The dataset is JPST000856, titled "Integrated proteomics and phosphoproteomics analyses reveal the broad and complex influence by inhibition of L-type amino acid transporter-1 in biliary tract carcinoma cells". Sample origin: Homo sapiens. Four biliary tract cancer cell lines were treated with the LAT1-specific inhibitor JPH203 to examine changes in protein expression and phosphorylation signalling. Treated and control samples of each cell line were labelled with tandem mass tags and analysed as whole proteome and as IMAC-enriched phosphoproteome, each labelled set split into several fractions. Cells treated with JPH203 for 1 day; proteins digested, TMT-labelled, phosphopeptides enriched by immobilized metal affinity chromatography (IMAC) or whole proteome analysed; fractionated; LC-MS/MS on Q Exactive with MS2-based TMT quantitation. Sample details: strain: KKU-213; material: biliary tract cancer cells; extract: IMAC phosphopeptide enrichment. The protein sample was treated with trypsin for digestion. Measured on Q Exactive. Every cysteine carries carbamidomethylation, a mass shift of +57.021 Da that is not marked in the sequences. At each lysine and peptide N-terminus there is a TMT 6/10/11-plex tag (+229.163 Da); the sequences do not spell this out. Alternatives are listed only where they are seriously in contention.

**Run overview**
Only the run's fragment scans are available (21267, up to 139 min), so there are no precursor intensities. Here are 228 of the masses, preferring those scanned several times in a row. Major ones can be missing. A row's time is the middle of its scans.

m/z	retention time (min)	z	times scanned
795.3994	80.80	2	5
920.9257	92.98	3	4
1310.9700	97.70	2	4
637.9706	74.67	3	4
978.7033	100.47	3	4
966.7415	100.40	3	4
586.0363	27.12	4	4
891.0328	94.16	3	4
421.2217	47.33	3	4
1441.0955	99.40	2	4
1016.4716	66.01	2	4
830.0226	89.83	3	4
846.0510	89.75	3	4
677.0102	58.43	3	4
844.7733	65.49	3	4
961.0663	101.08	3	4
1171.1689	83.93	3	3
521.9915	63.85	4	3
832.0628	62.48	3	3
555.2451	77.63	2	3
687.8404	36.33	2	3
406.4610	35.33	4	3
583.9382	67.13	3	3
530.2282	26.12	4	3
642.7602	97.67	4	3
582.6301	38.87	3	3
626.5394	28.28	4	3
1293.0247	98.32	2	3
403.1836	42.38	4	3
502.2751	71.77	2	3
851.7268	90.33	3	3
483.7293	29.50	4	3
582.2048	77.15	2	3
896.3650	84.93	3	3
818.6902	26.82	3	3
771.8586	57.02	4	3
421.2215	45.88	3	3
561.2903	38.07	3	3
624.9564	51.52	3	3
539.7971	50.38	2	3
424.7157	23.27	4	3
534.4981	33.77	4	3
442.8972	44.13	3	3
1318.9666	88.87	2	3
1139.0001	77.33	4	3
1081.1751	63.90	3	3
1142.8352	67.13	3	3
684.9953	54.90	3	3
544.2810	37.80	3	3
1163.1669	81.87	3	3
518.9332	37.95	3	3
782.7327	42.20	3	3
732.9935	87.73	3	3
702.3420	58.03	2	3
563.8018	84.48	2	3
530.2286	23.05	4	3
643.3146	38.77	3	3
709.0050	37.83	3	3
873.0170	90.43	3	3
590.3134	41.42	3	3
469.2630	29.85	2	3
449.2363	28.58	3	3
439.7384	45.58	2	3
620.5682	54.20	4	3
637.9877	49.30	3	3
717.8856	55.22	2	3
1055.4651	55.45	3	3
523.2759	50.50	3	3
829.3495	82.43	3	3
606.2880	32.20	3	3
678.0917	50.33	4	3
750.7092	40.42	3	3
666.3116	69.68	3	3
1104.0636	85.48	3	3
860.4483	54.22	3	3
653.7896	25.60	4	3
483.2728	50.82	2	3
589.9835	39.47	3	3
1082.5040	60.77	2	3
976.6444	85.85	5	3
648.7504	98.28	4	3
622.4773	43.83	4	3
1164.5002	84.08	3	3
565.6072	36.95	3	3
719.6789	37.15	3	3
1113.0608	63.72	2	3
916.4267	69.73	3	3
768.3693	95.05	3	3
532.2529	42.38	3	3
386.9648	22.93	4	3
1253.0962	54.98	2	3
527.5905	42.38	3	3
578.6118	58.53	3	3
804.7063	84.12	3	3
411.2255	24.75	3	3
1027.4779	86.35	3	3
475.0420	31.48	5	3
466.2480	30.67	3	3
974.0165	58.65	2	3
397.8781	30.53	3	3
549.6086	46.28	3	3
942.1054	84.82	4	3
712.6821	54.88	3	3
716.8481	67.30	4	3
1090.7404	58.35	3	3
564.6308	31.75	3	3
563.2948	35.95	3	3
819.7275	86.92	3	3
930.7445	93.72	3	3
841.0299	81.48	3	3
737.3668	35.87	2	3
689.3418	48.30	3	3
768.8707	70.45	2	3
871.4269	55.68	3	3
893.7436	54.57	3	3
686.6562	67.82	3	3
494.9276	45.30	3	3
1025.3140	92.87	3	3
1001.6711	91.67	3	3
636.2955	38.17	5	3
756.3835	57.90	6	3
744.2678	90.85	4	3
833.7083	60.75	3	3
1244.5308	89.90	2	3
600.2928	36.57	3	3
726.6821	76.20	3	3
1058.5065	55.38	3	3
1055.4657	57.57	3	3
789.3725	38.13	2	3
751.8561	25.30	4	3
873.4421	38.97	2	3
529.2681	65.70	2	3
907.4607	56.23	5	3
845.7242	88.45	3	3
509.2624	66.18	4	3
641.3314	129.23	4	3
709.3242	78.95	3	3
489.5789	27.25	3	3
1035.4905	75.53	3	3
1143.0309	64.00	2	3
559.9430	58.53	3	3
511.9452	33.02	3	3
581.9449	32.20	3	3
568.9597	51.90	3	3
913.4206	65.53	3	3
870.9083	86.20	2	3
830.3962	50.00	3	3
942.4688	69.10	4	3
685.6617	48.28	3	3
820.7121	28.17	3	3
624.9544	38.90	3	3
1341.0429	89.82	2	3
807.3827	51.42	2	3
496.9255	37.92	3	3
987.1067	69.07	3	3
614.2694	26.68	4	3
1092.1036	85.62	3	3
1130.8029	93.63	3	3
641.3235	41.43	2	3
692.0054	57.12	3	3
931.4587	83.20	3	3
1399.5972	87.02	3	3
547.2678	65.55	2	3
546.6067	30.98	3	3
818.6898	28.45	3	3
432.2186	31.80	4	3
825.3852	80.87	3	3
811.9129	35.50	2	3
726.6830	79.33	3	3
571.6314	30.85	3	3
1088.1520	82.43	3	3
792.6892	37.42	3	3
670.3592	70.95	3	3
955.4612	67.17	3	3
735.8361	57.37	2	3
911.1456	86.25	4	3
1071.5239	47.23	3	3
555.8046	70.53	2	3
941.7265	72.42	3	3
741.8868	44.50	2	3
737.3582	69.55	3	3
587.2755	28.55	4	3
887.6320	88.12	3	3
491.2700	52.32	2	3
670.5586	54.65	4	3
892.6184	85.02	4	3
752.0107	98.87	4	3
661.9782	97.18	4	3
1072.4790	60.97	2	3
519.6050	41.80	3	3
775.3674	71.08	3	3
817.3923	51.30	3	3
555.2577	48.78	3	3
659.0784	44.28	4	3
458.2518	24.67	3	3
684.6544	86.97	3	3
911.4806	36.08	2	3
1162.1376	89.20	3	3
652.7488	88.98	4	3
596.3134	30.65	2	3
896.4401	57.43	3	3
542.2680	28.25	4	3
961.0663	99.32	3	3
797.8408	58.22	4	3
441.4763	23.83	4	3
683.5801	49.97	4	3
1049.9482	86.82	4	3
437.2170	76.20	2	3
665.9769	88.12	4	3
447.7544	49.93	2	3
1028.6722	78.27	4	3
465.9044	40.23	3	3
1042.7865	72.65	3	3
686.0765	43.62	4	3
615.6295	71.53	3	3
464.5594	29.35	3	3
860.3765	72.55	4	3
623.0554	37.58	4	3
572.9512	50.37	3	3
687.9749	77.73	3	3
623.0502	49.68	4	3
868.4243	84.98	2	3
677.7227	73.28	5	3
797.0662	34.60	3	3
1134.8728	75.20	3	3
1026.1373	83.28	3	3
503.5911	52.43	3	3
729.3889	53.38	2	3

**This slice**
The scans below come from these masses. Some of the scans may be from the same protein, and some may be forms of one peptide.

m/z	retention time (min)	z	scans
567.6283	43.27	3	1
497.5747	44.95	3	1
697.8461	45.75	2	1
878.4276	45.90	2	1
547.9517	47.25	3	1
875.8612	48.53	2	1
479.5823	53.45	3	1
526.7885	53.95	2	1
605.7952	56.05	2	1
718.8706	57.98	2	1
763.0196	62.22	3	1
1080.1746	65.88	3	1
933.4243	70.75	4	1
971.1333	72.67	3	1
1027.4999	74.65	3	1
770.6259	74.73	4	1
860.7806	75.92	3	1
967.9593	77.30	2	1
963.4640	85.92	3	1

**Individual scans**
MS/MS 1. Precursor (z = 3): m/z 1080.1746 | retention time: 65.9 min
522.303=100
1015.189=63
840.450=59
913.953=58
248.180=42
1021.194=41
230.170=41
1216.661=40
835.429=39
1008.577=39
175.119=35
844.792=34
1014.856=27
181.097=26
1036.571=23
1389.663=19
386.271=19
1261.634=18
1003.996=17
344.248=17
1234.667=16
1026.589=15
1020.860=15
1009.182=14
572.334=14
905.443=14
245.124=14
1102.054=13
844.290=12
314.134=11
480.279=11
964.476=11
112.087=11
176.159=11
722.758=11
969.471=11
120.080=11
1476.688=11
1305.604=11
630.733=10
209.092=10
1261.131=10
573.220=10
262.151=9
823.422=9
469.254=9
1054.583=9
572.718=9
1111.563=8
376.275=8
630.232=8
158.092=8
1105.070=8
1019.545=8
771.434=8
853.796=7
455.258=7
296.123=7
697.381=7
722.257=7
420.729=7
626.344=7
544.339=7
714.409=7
Annotated peaks: 175.119 y1, 262.151 y2, 522.303 y4, 835.429 y7, 964.476 y8, 1389.663 y12, 1476.688 y13, 913.953 y16++, 386.271 b1, 572.334 b3, 714.409 b5, 771.434 b6, 158.092 y1-NH3, 245.124 y2-NH3, 905.443 y16-NH3++, 1003.996 y18-H3PO4++, 1102.054 y20-H3PO4++, 626.344 b4-NH3, 697.381 b5-NH3, 840.450 b7-H3PO4, 420.729 b7-H3PO4++, 469.254 b8-H3PO4++, 1036.571 b9-H3PO4, 544.339 a3, 296.123 int(PTD-H2O), 314.134 int(PTD), 112.087 imm R-NH3, 120.080 imm F, 230.170 tag ion
Proposed peptide: RGEAAGS[Phospho]PVPT[Phospho]PPRSPAQEEPTDFLSR - strong or RGEAAGS[Phospho]PVPTPPRS[Phospho]PAQEEPTDFLSR - very weak
These differ only in where the modification sits.
Source protein: Bcl-2-like protein 12 (BCL2L12, Q9HB09)

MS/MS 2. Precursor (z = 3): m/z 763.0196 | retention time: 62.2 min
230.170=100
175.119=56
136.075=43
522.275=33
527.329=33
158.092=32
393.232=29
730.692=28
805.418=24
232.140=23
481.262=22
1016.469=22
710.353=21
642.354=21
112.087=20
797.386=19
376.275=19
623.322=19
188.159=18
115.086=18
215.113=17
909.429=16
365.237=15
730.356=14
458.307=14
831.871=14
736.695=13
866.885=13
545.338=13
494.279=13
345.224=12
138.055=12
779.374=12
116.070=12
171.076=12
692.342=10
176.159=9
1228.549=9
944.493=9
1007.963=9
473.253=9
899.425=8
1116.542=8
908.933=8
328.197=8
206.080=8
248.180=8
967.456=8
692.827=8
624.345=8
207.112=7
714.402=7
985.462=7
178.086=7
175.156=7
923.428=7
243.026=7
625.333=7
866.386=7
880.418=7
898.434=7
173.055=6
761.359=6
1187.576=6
Annotated peaks: 175.119 y1, 232.140 y2, 345.224 y3, 458.307 y4, 393.232 b1, 522.275 b2, 623.322 b3, 710.353 b4, 797.386 b5, 898.434 b6, 985.462 b7, 1228.549 b10, 692.827 b11++, 831.871 b13++, 158.092 y1-NH3, 215.113 y2-NH3, 328.197 y3-NH3, 527.329 y5-H3PO4, 642.354 y6-H3PO4, 805.418 y7-H3PO4, 481.262 y8-H3PO4++, 692.342 b4-H2O, 779.374 b5-H2O, 880.418 b6-H2O, 967.456 b7-H2O, 866.386 b14-H3PO4++, 365.237 a1, 494.279 a2, 730.356 p-H3PO4+++, 173.055 int(GD), 112.087 imm R-NH3, 136.075 imm Y, 230.170 tag ion, 730.692 p-H3PO4+++ isotope, 866.885 b14-H3PO4++ isotope
Proposed peptide: YETSSTSAGDRYDS[Phospho]LLGR - very strong
Source protein: Protein phosphatase 1 regulatory subunit 12A (PPP1R12A, O14974)

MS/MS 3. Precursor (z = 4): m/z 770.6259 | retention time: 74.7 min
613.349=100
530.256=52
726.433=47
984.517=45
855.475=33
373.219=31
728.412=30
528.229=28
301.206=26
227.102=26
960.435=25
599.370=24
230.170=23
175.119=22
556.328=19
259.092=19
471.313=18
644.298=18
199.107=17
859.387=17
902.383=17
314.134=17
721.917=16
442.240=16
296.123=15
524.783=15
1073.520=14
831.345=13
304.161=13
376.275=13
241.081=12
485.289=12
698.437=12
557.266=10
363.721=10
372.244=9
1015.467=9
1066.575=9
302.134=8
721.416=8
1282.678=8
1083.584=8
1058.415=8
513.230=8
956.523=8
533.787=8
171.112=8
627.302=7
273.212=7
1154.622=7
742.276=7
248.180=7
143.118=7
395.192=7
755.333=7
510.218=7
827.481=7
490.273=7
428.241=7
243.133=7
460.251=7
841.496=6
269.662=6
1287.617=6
Annotated peaks: 175.119 y1, 373.219 y3, 742.276 y6, 1058.415 y9, 301.206 b1, 485.289 b3, 556.328 b4, 613.349 b5, 726.433 b6, 855.475 b7, 984.517 b8, 1083.584 b9, 1154.622 b10, 1282.678 b11, 442.240 y4-H3PO4, 557.266 y5-H3PO4, 644.298 y6-H3PO4, 859.387 y8-H3PO4, 960.435 y9-H3PO4, 1073.520 y10-H3PO4, 1287.617 y12-H3PO4, 273.212 a1, 698.437 a6, 827.481 a7, 956.523 a8, 143.118 int(GL-CO), 171.112 int(GL), 199.107 int(PT), 227.102 int(PE), 241.081 int(EE-H2O), 243.133 int(LE), 259.092 int(EE), 296.123 int(PES-H2O), 302.134 int(SVD), 314.134 int(PES), 528.229 int(PESVD), 230.170 tag ion
Proposed peptide: APSAGLEEVAQPESVDVITSQSDS[Phospho]PTR - strong
Source protein: Actin remodeling regulator NHS (NHS, Q6T4R5)

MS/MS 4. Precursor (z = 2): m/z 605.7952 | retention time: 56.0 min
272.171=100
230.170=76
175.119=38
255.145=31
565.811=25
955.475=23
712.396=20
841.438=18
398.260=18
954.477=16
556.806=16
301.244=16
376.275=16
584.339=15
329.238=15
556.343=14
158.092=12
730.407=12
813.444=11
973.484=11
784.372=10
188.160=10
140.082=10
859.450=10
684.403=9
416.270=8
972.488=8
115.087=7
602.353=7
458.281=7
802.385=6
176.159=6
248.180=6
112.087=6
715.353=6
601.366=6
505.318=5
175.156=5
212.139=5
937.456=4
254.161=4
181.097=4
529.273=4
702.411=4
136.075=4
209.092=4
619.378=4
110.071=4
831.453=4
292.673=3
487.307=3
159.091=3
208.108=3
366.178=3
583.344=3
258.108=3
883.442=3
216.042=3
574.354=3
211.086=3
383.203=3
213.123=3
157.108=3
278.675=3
Annotated peaks: 175.119 y1, 272.171 y2, 529.273 y4, 715.353 y5, 329.238 b1, 157.108 y1-H2O, 158.092 y1-NH3, 254.161 y2-H2O, 255.145 y2-NH3, 383.203 y3-H2O, 784.372 y6-H3PO4, 398.260 b2-H3PO4, 584.339 b3-H3PO4, 712.396 b4-H3PO4, 841.438 b5-H3PO4, 301.244 a1, 556.806 p-H3PO4++, 258.108 int(QE), 112.087 imm R-NH3, 159.091 imm W, 230.170 tag ion
Proposed peptide: VS[Phospho]WQEPR - very strong
Source protein: Integrin beta-4 (ITGB4, P16144)

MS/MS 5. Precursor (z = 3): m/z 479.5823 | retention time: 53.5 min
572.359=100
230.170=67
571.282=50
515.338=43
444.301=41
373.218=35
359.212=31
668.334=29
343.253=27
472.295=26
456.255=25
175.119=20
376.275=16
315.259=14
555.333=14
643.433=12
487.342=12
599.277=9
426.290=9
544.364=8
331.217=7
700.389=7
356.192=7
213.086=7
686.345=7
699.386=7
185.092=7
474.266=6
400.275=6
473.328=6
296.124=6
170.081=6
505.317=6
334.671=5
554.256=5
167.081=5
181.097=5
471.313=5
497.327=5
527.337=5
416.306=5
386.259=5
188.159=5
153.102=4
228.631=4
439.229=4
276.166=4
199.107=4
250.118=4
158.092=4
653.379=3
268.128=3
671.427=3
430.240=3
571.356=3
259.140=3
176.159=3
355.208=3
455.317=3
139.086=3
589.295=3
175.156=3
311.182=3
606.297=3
Annotated peaks: 175.119 y1, 276.166 y2, 373.218 y3, 343.253 b1, 444.301 b2, 515.338 b3, 572.359 b4, 671.427 b5, 158.092 y1-NH3, 259.140 y2-NH3, 355.208 y3-H2O, 356.192 y3-NH3, 456.255 y4-H3PO4, 228.631 y4-H3PO4++, 571.282 y5-H3PO4, 668.334 y6-H3PO4, 334.671 y6-H3PO4++, 426.290 b2-H2O, 497.327 b3-H2O, 315.259 a1, 416.306 a2, 487.342 a3, 544.364 a4, 643.433 a5, 181.097 int(PT-H2O), 185.092 int(PD-CO), 199.107 int(PT), 213.086 int(PD), 230.170 tag ion
Proposed peptide: LTAGVPDT[Phospho]PTR - very strong
Source protein: Integrin beta-4 (ITGB4, P16144)

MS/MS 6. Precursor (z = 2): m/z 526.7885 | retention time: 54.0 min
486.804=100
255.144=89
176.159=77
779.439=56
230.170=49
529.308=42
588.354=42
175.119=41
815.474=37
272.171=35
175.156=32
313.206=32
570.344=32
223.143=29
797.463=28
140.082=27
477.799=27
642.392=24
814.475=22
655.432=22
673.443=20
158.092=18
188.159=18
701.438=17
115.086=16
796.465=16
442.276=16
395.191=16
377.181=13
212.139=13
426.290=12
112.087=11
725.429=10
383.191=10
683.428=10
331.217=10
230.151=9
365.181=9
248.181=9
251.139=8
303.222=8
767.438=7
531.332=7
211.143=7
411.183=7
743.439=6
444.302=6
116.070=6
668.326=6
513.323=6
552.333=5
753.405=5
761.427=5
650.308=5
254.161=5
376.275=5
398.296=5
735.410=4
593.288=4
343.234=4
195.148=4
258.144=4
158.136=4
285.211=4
Annotated peaks: 175.119 y1, 272.171 y2, 442.276 y4, 529.308 y5, 642.392 y6, 411.183 b1, 668.326 b4, 158.092 y1-NH3, 254.161 y2-H2O, 255.144 y2-NH3, 426.290 b2-H3PO4, 513.323 b3-H3PO4, 593.288 b3-H2O, 570.344 b4-H3PO4, 650.308 b4-H2O, 683.428 b5-H3PO4, 383.191 a1, 477.799 p-H3PO4++, 258.144 int(ISG), 112.087 imm R-NH3, 230.170 tag ion
Proposed peptide: T[Phospho]ISGIPR - very strong
Source protein: Actin remodeling regulator NHS (NHS, Q6T4R5)

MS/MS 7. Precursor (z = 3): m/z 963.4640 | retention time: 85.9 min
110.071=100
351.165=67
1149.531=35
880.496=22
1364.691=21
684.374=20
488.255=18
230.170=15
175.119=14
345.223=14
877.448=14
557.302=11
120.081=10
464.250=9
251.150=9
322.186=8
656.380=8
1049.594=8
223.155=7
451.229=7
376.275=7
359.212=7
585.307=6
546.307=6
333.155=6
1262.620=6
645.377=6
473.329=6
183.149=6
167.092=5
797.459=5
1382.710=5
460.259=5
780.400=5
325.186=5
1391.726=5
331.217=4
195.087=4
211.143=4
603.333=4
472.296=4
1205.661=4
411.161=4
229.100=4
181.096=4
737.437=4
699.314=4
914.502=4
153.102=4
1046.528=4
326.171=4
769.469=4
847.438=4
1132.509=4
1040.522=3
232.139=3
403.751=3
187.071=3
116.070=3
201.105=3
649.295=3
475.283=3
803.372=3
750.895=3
Annotated peaks: 175.119 y1, 322.186 y2, 451.229 y3, 1149.531 y9, 1262.620 y10, 359.212 b1, 488.255 b2, 585.307 b3, 684.374 b4, 797.459 b5, 1132.509 y9-NH3, 880.496 b6-H3PO4, 1205.661 b9-H3PO4, 1391.726 b11-H3PO4, 331.217 a1, 460.259 a2, 656.380 a4, 769.469 a5, 167.092 int(GH-CO), 183.149 int(PI-CO), 187.071 int(EG), 195.087 int(GH), 201.105 int(PM-CO), 211.143 int(PI), 223.155 int(HL-CO), 229.100 int(PM), 251.150 int(HL), 326.171 int(EPV), 649.295 int(PIDEGH), 699.314 int(PMINQD), 110.071 imm H, 120.081 imm F, 230.170 tag ion
Proposed peptide: EEPVLT[Phospho]PIDEGHLPMINQDEFR - very strong
Source protein: Protein kinase C eta type (PRKCH, P24723)

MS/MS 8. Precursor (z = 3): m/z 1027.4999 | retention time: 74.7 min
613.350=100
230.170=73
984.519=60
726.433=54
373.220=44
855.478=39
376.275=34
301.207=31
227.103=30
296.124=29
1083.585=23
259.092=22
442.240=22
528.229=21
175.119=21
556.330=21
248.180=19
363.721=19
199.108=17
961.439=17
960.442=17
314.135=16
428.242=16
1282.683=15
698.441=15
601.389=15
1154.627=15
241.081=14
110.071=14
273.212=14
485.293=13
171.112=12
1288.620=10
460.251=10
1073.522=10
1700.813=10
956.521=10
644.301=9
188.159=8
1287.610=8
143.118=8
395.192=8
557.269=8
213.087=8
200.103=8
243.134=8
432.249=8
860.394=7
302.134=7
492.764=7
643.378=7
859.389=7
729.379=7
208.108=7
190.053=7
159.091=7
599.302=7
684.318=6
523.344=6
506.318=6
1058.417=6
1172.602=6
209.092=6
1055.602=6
Annotated peaks: 175.119 y1, 373.220 y3, 1058.417 y9, 301.207 b1, 485.293 b3, 556.330 b4, 613.350 b5, 726.433 b6, 855.478 b7, 984.519 b8, 1083.585 b9, 1154.627 b10, 1282.683 b11, 442.240 y4-H3PO4, 557.269 y5-H3PO4, 644.301 y6-H3PO4, 859.389 y8-H3PO4, 960.442 y9-H3PO4, 1073.522 y10-H3PO4, 1287.610 y12-H3PO4, 273.212 a1, 698.441 a6, 956.521 a8, 143.118 int(GL-CO), 171.112 int(GL), 199.108 int(PT), 200.103 int(AQ), 209.092 int(PE-H2O), 227.103 int(PE), 241.081 int(EE-H2O), 243.134 int(LE), 259.092 int(EE), 296.124 int(PES-H2O), 302.134 int(SVD), 314.135 int(PES), 528.229 int(PESVD), 230.170 tag ion, 860.394 y8-H3PO4 isotope, 961.439 y9-H3PO4 isotope, 1288.620 y12-H3PO4 isotope
Proposed peptide: APSAGLEEVAQPESVDVITSQSDS[Phospho]PTR via the M+1 peak - strong
Source protein: Actin remodeling regulator NHS (NHS, Q6T4R5)

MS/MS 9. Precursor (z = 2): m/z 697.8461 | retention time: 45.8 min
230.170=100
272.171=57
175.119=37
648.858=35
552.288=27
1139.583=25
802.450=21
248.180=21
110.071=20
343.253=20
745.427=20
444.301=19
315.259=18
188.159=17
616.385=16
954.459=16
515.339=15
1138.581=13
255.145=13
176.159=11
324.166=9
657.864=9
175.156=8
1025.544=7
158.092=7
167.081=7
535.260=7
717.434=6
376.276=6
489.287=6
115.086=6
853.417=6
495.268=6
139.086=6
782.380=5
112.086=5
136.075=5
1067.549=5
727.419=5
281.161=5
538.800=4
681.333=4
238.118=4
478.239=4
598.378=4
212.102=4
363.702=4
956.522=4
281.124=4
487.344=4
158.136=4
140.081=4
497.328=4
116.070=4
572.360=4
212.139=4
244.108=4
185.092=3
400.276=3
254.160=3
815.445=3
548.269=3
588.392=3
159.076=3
Annotated peaks: 175.119 y1, 272.171 y2, 343.253 b1, 444.301 b2, 515.339 b3, 616.385 b4, 745.427 b5, 802.450 b6, 956.522 b8, 158.092 y1-NH3, 254.160 y2-H2O, 255.145 y2-NH3, 495.268 y5-H3PO4, 552.288 y6-H3PO4, 681.333 y7-H3PO4, 782.380 y8-H3PO4, 853.417 y9-H3PO4, 954.459 y10-H3PO4, 497.328 b3-H2O, 598.378 b4-H2O, 727.419 b5-H2O, 1025.544 b9-H3PO4, 315.259 a1, 487.344 a3, 588.392 a4, 717.434 a5, 648.858 p-H3PO4++, 212.102 int(GPG), 112.086 imm R-NH3, 230.170 tag ion
Proposed peptide: LTATEGPGS[Phospho]PR - very strong
Source protein: RBBP8 N-terminal-like protein (RBBP8NL, Q8NC74)

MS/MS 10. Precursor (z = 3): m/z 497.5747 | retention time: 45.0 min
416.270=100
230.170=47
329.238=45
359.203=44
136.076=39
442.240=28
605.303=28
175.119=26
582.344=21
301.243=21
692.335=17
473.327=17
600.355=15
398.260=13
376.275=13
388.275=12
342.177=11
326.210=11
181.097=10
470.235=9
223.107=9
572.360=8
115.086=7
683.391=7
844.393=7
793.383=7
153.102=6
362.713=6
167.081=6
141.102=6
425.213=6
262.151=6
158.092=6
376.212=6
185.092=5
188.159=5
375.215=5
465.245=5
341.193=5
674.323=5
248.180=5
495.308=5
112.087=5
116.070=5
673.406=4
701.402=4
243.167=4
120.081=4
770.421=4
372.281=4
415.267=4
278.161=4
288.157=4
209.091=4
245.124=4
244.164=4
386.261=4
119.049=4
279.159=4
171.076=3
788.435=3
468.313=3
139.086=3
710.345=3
Annotated peaks: 175.119 y1, 262.151 y2, 359.203 y3, 329.238 b1, 416.270 b2, 600.355 b4, 701.402 b5, 788.435 b6, 158.092 y1-NH3, 245.124 y2-NH3, 341.193 y3-H2O, 342.177 y3-NH3, 442.240 y4-H3PO4, 605.303 y5-H3PO4, 692.335 y6-H3PO4, 793.383 y7-H3PO4, 398.260 b2-H2O, 495.308 b3-H2O, 582.344 b4-H2O, 683.391 b5-H2O, 770.421 b6-H2O, 301.243 a1, 388.275 a2, 572.360 a4, 673.406 a5, 167.081 int(SP-H2O), 185.092 int(SP), 112.087 imm R-NH3, 136.076 imm Y, 230.170 tag ion
Proposed peptide: VSPSTSYT[Phospho]PSR - very strong
Source protein: Mini-chromosome maintenance complex-binding protein (MCMBP, Q9BTE3)

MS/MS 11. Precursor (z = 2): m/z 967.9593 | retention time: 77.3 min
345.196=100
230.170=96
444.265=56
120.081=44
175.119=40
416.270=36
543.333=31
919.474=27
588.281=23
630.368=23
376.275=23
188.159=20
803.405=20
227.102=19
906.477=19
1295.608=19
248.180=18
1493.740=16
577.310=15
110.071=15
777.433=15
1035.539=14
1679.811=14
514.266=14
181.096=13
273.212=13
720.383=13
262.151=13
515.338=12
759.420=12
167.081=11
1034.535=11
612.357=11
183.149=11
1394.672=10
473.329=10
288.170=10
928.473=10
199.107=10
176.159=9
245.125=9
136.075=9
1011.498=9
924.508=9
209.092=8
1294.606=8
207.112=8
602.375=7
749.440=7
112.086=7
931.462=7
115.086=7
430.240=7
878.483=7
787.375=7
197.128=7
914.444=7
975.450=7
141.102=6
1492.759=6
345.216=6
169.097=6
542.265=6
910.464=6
Annotated peaks: 175.119 y1, 262.151 y2, 345.196 b1, 444.265 b2, 543.333 b3, 630.368 b4, 777.433 b5, 906.477 b6, 1034.535 b7, 245.125 y2-NH3, 430.240 y4-H3PO4, 577.310 y5-H3PO4, 803.405 y7-H3PO4, 931.462 y8-H3PO4, 1294.606 y11-H3PO4, 612.357 b4-H2O, 759.420 b5-H2O, 416.270 a2, 515.338 a3, 602.375 a4, 749.440 a5, 878.483 a6, 199.107 int(PE-CO), 209.092 int(PE-H2O), 227.102 int(PE), 112.086 imm R-NH3, 120.081 imm F, 230.170 tag ion
Proposed peptide: DVVSFEQPEFS[Phospho]VSR - very strong
Source protein: Integrin beta-4 (ITGB4, P16144)

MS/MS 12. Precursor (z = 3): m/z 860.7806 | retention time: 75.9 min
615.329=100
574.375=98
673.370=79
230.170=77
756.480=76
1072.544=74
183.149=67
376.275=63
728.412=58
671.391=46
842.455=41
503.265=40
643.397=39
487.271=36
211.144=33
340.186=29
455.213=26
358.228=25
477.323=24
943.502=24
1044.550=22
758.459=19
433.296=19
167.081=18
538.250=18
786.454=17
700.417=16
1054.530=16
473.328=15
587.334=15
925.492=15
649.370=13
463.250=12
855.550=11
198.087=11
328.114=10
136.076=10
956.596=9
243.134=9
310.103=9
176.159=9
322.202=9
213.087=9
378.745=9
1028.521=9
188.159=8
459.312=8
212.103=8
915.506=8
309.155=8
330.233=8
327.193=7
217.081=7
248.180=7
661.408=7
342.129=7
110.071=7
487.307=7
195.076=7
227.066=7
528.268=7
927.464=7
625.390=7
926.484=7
Annotated peaks: 376.275 y1, 477.323 y2, 574.375 y3, 358.228 b1, 487.271 b2, 615.329 b3, 728.412 b4, 842.455 b5, 943.502 b6, 1072.544 b7, 459.312 y2-H2O, 643.397 y4-H3PO4, 322.202 y4-H3PO4++, 756.480 y5-H3PO4, 378.745 y5-H3PO4++, 855.550 y6-H3PO4, 956.596 y7-H3PO4, 925.492 b6-H2O, 926.484 b6-NH3, 1054.530 b7-H2O, 330.233 a1, 587.334 a3, 700.417 a4, 915.506 a6, 1044.550 a7, 183.149 int(PL-CO), 211.144 int(PL), 217.081 int(DT), 243.134 int(LE), 340.186 int(EPL), 455.213 int(PLED), 230.170 tag ion
Proposed peptide: QEQINTEPLEDTVLS[Phospho]PTK - very strong
Source protein: DNA-directed RNA polymerase I subunit RPA34 (POLR1G, O15446)

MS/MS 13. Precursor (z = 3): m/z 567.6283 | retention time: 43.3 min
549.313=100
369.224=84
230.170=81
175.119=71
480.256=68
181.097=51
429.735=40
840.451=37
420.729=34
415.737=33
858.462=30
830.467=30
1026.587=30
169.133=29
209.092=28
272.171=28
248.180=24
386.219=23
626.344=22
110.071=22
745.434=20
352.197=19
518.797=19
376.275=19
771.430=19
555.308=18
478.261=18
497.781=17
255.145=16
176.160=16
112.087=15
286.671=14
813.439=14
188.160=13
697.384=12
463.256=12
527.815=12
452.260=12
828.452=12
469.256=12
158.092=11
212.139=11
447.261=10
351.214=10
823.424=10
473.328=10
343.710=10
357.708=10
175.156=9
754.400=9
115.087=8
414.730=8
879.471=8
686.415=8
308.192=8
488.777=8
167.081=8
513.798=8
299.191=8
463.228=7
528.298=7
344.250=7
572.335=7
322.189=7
Against scan 1, the neutral mass is about 1537.64 Da lighter. The peaks in common include that scan's b3, b6 and y1.
Annotated peaks: 175.119 y1, 272.171 y2, 369.224 y3, 572.335 b3, 286.671 b3++, 322.189 b4++, 357.708 b5++, 771.430 b6, 386.219 b6++, 858.462 b7, 429.735 b7++, 478.261 b8++, 158.092 y1-NH3, 255.145 y2-NH3, 351.214 y3-H2O, 352.197 y3-NH3, 452.260 y4-H3PO4, 549.313 y5-H3PO4, 745.434 y7-H3PO4, 555.308 b3-NH3, 626.344 b4-NH3, 697.384 b5-NH3, 754.400 b6-NH3, 840.451 b7-H2O, 420.729 b7-H2O++, 469.256 b8-H2O++, 830.467 a7, 112.087 imm R-NH3, 230.170 tag ion
Proposed peptide: RGEAAGSPVPT[Phospho]PPR - very strong
Source protein: Bcl-2-like protein 12 (BCL2L12, Q9HB09)

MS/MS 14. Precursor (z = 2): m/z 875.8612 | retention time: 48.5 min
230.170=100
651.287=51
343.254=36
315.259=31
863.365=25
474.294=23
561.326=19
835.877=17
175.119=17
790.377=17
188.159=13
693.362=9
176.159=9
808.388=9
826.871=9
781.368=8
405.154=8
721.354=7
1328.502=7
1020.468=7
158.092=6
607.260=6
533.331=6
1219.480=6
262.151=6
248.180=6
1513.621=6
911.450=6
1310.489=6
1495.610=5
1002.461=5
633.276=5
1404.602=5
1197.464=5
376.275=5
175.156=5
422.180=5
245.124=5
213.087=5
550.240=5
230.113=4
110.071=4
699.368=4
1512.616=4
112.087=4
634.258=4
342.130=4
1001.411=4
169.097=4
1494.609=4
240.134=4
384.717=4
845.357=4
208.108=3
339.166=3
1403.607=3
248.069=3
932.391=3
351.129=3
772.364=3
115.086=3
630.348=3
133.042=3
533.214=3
Annotated peaks: 175.119 y1, 262.151 y2, 422.180 y3, 550.240 y4, 651.287 y5, 863.365 y7, 343.254 b1, 474.294 b2, 561.326 b3, 721.354 b4, 158.092 y1-NH3, 245.124 y2-NH3, 405.154 y3-NH3, 533.214 y4-NH3, 633.276 y5-H2O, 634.258 y5-NH3, 845.357 y7-H2O, 932.391 y8-H3PO4, 1310.489 y11-H3PO4, 790.377 b5-H3PO4, 1002.461 b7-H3PO4, 315.259 a1, 533.331 a3, 693.362 a4, 826.871 p-H3PO4++, 213.087 int(PD), 230.113 int(TQ), 248.069 int(SC), 112.087 imm R-NH3, 133.042 imm C(cam), 230.170 tag ion
Proposed peptide: IMSCS[Phospho]PDTQCSR - very strong
Source protein: (E3-independent) E2 ubiquitin-conjugating enzyme (UBE2O, Q9C0C9)

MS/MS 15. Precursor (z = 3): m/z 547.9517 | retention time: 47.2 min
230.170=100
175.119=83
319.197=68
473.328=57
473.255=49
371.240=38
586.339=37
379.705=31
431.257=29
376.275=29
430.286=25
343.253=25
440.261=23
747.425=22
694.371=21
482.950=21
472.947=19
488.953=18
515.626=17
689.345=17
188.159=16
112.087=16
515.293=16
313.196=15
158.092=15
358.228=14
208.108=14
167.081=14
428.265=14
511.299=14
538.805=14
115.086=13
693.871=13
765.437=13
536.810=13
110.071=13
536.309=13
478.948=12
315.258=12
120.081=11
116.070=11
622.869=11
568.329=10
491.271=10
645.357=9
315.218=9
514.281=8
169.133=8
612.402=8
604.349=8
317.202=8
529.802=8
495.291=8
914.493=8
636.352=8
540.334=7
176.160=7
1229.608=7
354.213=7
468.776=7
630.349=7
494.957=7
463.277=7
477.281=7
Annotated peaks: 376.275 y1, 473.328 y2, 315.218 y3++, 428.265 y5++, 358.228 b1, 473.255 b2, 612.402 y3-NH3, 536.309 y7-H3PO4++, 689.345 b4-H3PO4, 515.293 p-H3PO4+++, 112.087 imm R-NH3, 120.081 imm F, 230.170 tag ion, 515.626 p-H3PO4+++ isotope, 536.810 y7-H3PO4++ isotope
Proposed peptide: QDFS[Phospho]PERPK - very strong
Source protein: Actin remodeling regulator NHS (NHS, Q6T4R5)

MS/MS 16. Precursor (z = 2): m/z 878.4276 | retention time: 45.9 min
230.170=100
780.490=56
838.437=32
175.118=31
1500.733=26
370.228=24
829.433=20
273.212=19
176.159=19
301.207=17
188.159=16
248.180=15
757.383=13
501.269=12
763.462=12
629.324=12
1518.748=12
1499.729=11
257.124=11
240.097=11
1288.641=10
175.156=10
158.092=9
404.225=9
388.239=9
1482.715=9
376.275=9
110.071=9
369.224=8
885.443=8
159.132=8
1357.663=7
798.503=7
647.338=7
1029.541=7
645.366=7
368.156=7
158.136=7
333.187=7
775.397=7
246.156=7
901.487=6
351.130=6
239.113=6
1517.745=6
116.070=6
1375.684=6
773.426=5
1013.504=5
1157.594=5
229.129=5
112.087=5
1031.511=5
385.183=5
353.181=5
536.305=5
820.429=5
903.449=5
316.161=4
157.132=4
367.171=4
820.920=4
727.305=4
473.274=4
Annotated peaks: 175.118 y1, 246.156 y2, 333.187 y3, 404.225 y4, 645.366 y6, 773.426 y7, 901.487 y8, 1029.541 y9, 1157.594 y10, 1288.641 y11, 301.207 b1, 727.305 b4, 158.092 y1-NH3, 229.129 y2-NH3, 316.161 y3-NH3, 1357.663 y12-H3PO4, 370.228 b2-H3PO4, 501.269 b3-H3PO4, 629.324 b4-H3PO4, 757.383 b5-H3PO4, 885.443 b6-H3PO4, 1013.504 b7-H3PO4, 273.212 a1, 829.433 p-H3PO4++, 385.183 int(QQQ), 112.087 imm R-NH3, 230.170 tag ion
Proposed peptide: AS[Phospho]MQQQQQLASAR - very strong
Source protein: Chromatin target of PRMT1 protein (CHTOP, Q9Y3Y2)

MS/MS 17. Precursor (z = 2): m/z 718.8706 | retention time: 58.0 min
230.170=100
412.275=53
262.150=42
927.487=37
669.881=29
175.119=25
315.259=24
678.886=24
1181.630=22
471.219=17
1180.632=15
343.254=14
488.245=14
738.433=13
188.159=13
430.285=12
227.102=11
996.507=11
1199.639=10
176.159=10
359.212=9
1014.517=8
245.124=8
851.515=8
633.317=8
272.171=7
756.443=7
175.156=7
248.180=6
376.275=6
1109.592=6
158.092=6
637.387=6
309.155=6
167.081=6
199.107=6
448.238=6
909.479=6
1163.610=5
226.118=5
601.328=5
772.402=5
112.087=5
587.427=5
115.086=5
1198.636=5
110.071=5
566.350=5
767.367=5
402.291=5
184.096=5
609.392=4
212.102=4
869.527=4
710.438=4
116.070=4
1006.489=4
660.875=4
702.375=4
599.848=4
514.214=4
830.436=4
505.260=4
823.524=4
Annotated peaks: 175.119 y1, 262.150 y2, 488.245 y4, 601.328 y5, 702.375 y6, 830.436 y8, 927.487 y9, 343.254 b1, 158.092 y1-NH3, 245.124 y2-NH3, 471.219 y4-NH3, 909.479 y9-H2O, 996.507 y10-H3PO4, 412.275 b2-H3PO4, 566.350 b4-H3PO4, 637.387 b5-H3PO4, 738.433 b6-H3PO4, 851.515 b7-H3PO4, 315.259 a1, 669.881 p-H3PO4++, 199.107 int(PE-CO), 226.118 int(PGA), 227.102 int(PE), 112.087 imm R-NH3, 230.170 tag ion
Proposed peptide: IS[Phospho]PGATLPESR - very strong
Source protein: RBBP8 N-terminal-like protein (RBBP8NL, Q8NC74)

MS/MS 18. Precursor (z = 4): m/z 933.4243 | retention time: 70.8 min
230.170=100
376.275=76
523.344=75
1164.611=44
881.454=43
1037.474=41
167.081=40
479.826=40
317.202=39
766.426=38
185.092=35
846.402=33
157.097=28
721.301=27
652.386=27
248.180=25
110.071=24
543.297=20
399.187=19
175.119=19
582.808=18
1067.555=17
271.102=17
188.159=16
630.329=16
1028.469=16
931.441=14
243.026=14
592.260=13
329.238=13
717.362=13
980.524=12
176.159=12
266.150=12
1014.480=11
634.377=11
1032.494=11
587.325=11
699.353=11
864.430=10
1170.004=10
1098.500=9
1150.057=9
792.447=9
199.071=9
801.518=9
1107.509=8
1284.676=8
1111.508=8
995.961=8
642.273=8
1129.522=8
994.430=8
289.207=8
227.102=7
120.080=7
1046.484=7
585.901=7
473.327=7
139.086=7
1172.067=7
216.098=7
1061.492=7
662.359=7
Annotated peaks: 376.275 y1, 523.344 y2, 652.386 y3, 766.426 y4, 881.454 y5, 980.524 y6, 1067.555 y7, 1164.611 y8, 582.808 y8++, 317.202 b1, 543.297 b3, 630.329 b4, 717.362 b5, 846.402 b6, 1061.492 b8, 994.430 b16++, 634.377 y3-H2O, 864.430 y5-NH3, 699.353 b5-H2O, 995.961 b17-H3PO4++, 1046.484 b18-H3PO4++, 289.207 a1, 157.097 int(PS-CO), 167.081 int(PS-H2O), 185.092 int(PS), 216.098 int(SQ), 227.102 int(PE), 399.187 int(PSVD), 642.273 int(PSVDNE), 120.080 imm F, 230.170 tag ion
Proposed peptide: SPESSESQTS[Phospho]QSESRATTPS[Phospho]LPSVDNEFK - very weak or SPESSESQTSQS[Phospho]ESRATTPS[Phospho]LPSVDNEFK - very weak or SPESSESQTSQSES[Phospho]RATTPS[Phospho]LPSVDNEFK - very weak or SPESSESQT[Phospho]SQSESRATTPS[Phospho]LPSVDNEFK - very weak
These differ only in where the modification sits.
Source protein: Actin remodeling regulator NHS (NHS, Q6T4R5), if the peptide is right

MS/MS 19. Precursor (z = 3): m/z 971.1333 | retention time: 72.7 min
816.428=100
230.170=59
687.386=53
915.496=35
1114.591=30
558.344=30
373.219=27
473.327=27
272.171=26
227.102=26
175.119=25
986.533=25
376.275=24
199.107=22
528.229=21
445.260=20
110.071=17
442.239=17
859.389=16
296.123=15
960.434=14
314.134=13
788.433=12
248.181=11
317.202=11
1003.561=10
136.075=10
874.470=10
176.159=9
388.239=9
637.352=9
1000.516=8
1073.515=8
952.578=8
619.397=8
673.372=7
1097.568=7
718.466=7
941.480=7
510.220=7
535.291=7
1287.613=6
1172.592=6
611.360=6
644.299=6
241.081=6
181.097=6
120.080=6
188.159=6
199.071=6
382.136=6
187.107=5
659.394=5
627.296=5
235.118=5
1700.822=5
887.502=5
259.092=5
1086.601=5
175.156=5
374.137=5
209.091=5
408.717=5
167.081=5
Relative to scan 3, the neutral mass is about 168.10 Da lighter. Shared peaks include scan 3's y1 and y3. Moved by the same mass: that scan's b4 to 388.239 (b2 here), b5 to 445.260 (b3 here), b6 to 558.344 (b4 here), b7 to 687.386 (b5 here), b8 to 816.428 (b6 here).
Annotated peaks: 175.119 y1, 373.219 y3, 317.202 b1, 388.239 b2, 445.260 b3, 558.344 b4, 687.386 b5, 816.428 b6, 915.496 b7, 986.533 b8, 1114.591 b9, 442.239 y4-H3PO4, 644.299 y6-H3PO4, 859.389 y8-H3PO4, 960.434 y9-H3PO4, 1073.515 y10-H3PO4, 1172.592 y11-H3PO4, 1287.613 y12-H3PO4, 1097.568 b9-NH3, 659.394 a5, 788.433 a6, 887.502 a7, 1086.601 a9, 181.097 int(PT-H2O), 187.107 int(SV), 199.107 int(PT), 209.091 int(PE-H2O), 227.102 int(PE), 241.081 int(EE-H2O), 259.092 int(EE), 296.123 int(PES-H2O), 314.134 int(PES), 528.229 int(PESVD), 627.296 int(PESVDV), 230.170 tag ion
Proposed peptide: SAGLEEVAQPESVDVITSQSDS[Phospho]PTR - very strong
Source protein: Actin remodeling regulator NHS (NHS, Q6T4R5)

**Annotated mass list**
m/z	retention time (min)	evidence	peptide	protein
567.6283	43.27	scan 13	RGEAAGSPVPT[Phospho]PPR	BCL2L12
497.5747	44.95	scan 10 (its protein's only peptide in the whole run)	VSPSTSYT[Phospho]PSR	MCMBP (rests on one peptide)
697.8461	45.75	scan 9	LTATEGPGS[Phospho]PR	RBBP8NL
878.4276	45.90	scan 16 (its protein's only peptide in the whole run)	AS[Phospho]MQQQQQLASAR	CHTOP (rests on one peptide)
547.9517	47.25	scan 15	QDFS[Phospho]PERPK	NHS
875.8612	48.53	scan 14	IMSCS[Phospho]PDTQCSR	UBE2O
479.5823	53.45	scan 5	LTAGVPDT[Phospho]PTR	ITGB4
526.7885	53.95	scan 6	T[Phospho]ISGIPR	NHS
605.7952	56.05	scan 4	VS[Phospho]WQEPR	ITGB4
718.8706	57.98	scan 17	IS[Phospho]PGATLPESR	RBBP8NL
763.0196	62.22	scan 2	YETSSTSAGDRYDS[Phospho]LLGR	PPP1R12A
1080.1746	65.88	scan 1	RGEAAGS[Phospho]PVPT[Phospho]PPRSPAQEEPTDFLSR (site uncertain)	BCL2L12
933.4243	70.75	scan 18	SPESSESQTS[Phospho]QSESRATTPS[Phospho]LPSVDNEFK (only a guess)	NHS, if the peptide is right
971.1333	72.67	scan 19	SAGLEEVAQPESVDVITSQSDS[Phospho]PTR	NHS
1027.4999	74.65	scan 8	APSAGLEEVAQPESVDVITSQSDS[Phospho]PTR via the M+1 peak	NHS
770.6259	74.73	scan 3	APSAGLEEVAQPESVDVITSQSDS[Phospho]PTR	NHS
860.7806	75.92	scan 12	QEQINTEPLEDTVLS[Phospho]PTK	POLR1G
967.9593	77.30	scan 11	DVVSFEQPEFS[Phospho]VSR	ITGB4
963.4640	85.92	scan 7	EEPVLT[Phospho]PIDEGHLPMINQDEFR	PRKCH

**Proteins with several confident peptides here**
- Scans 1 and 13: 2 peptides of Bcl-2-like protein 12 (BCL2L12, Q9HB09). These scans cover residues 23-49 of its 250 residues.
- Scans 3, 6, 8, 15 and 19: 4 peptides of Actin remodeling regulator NHS (NHS, Q6T4R5). These scans cover residues 401-407, 736-744 and 1306-1332 of its 1651 residues. Scan 18 may belong here too.
- Scans 4, 5 and 11: 3 peptides of Integrin beta-4 (ITGB4, P16144). These scans cover residues 990-1003, 1523-1533 and 1546-1552 of its 1822 residues.
- Scans 9 and 17: 2 peptides of RBBP8 N-terminal-like protein (RBBP8NL, Q8NC74). These scans cover residues 195-205 and 637-647 of its 664 residues.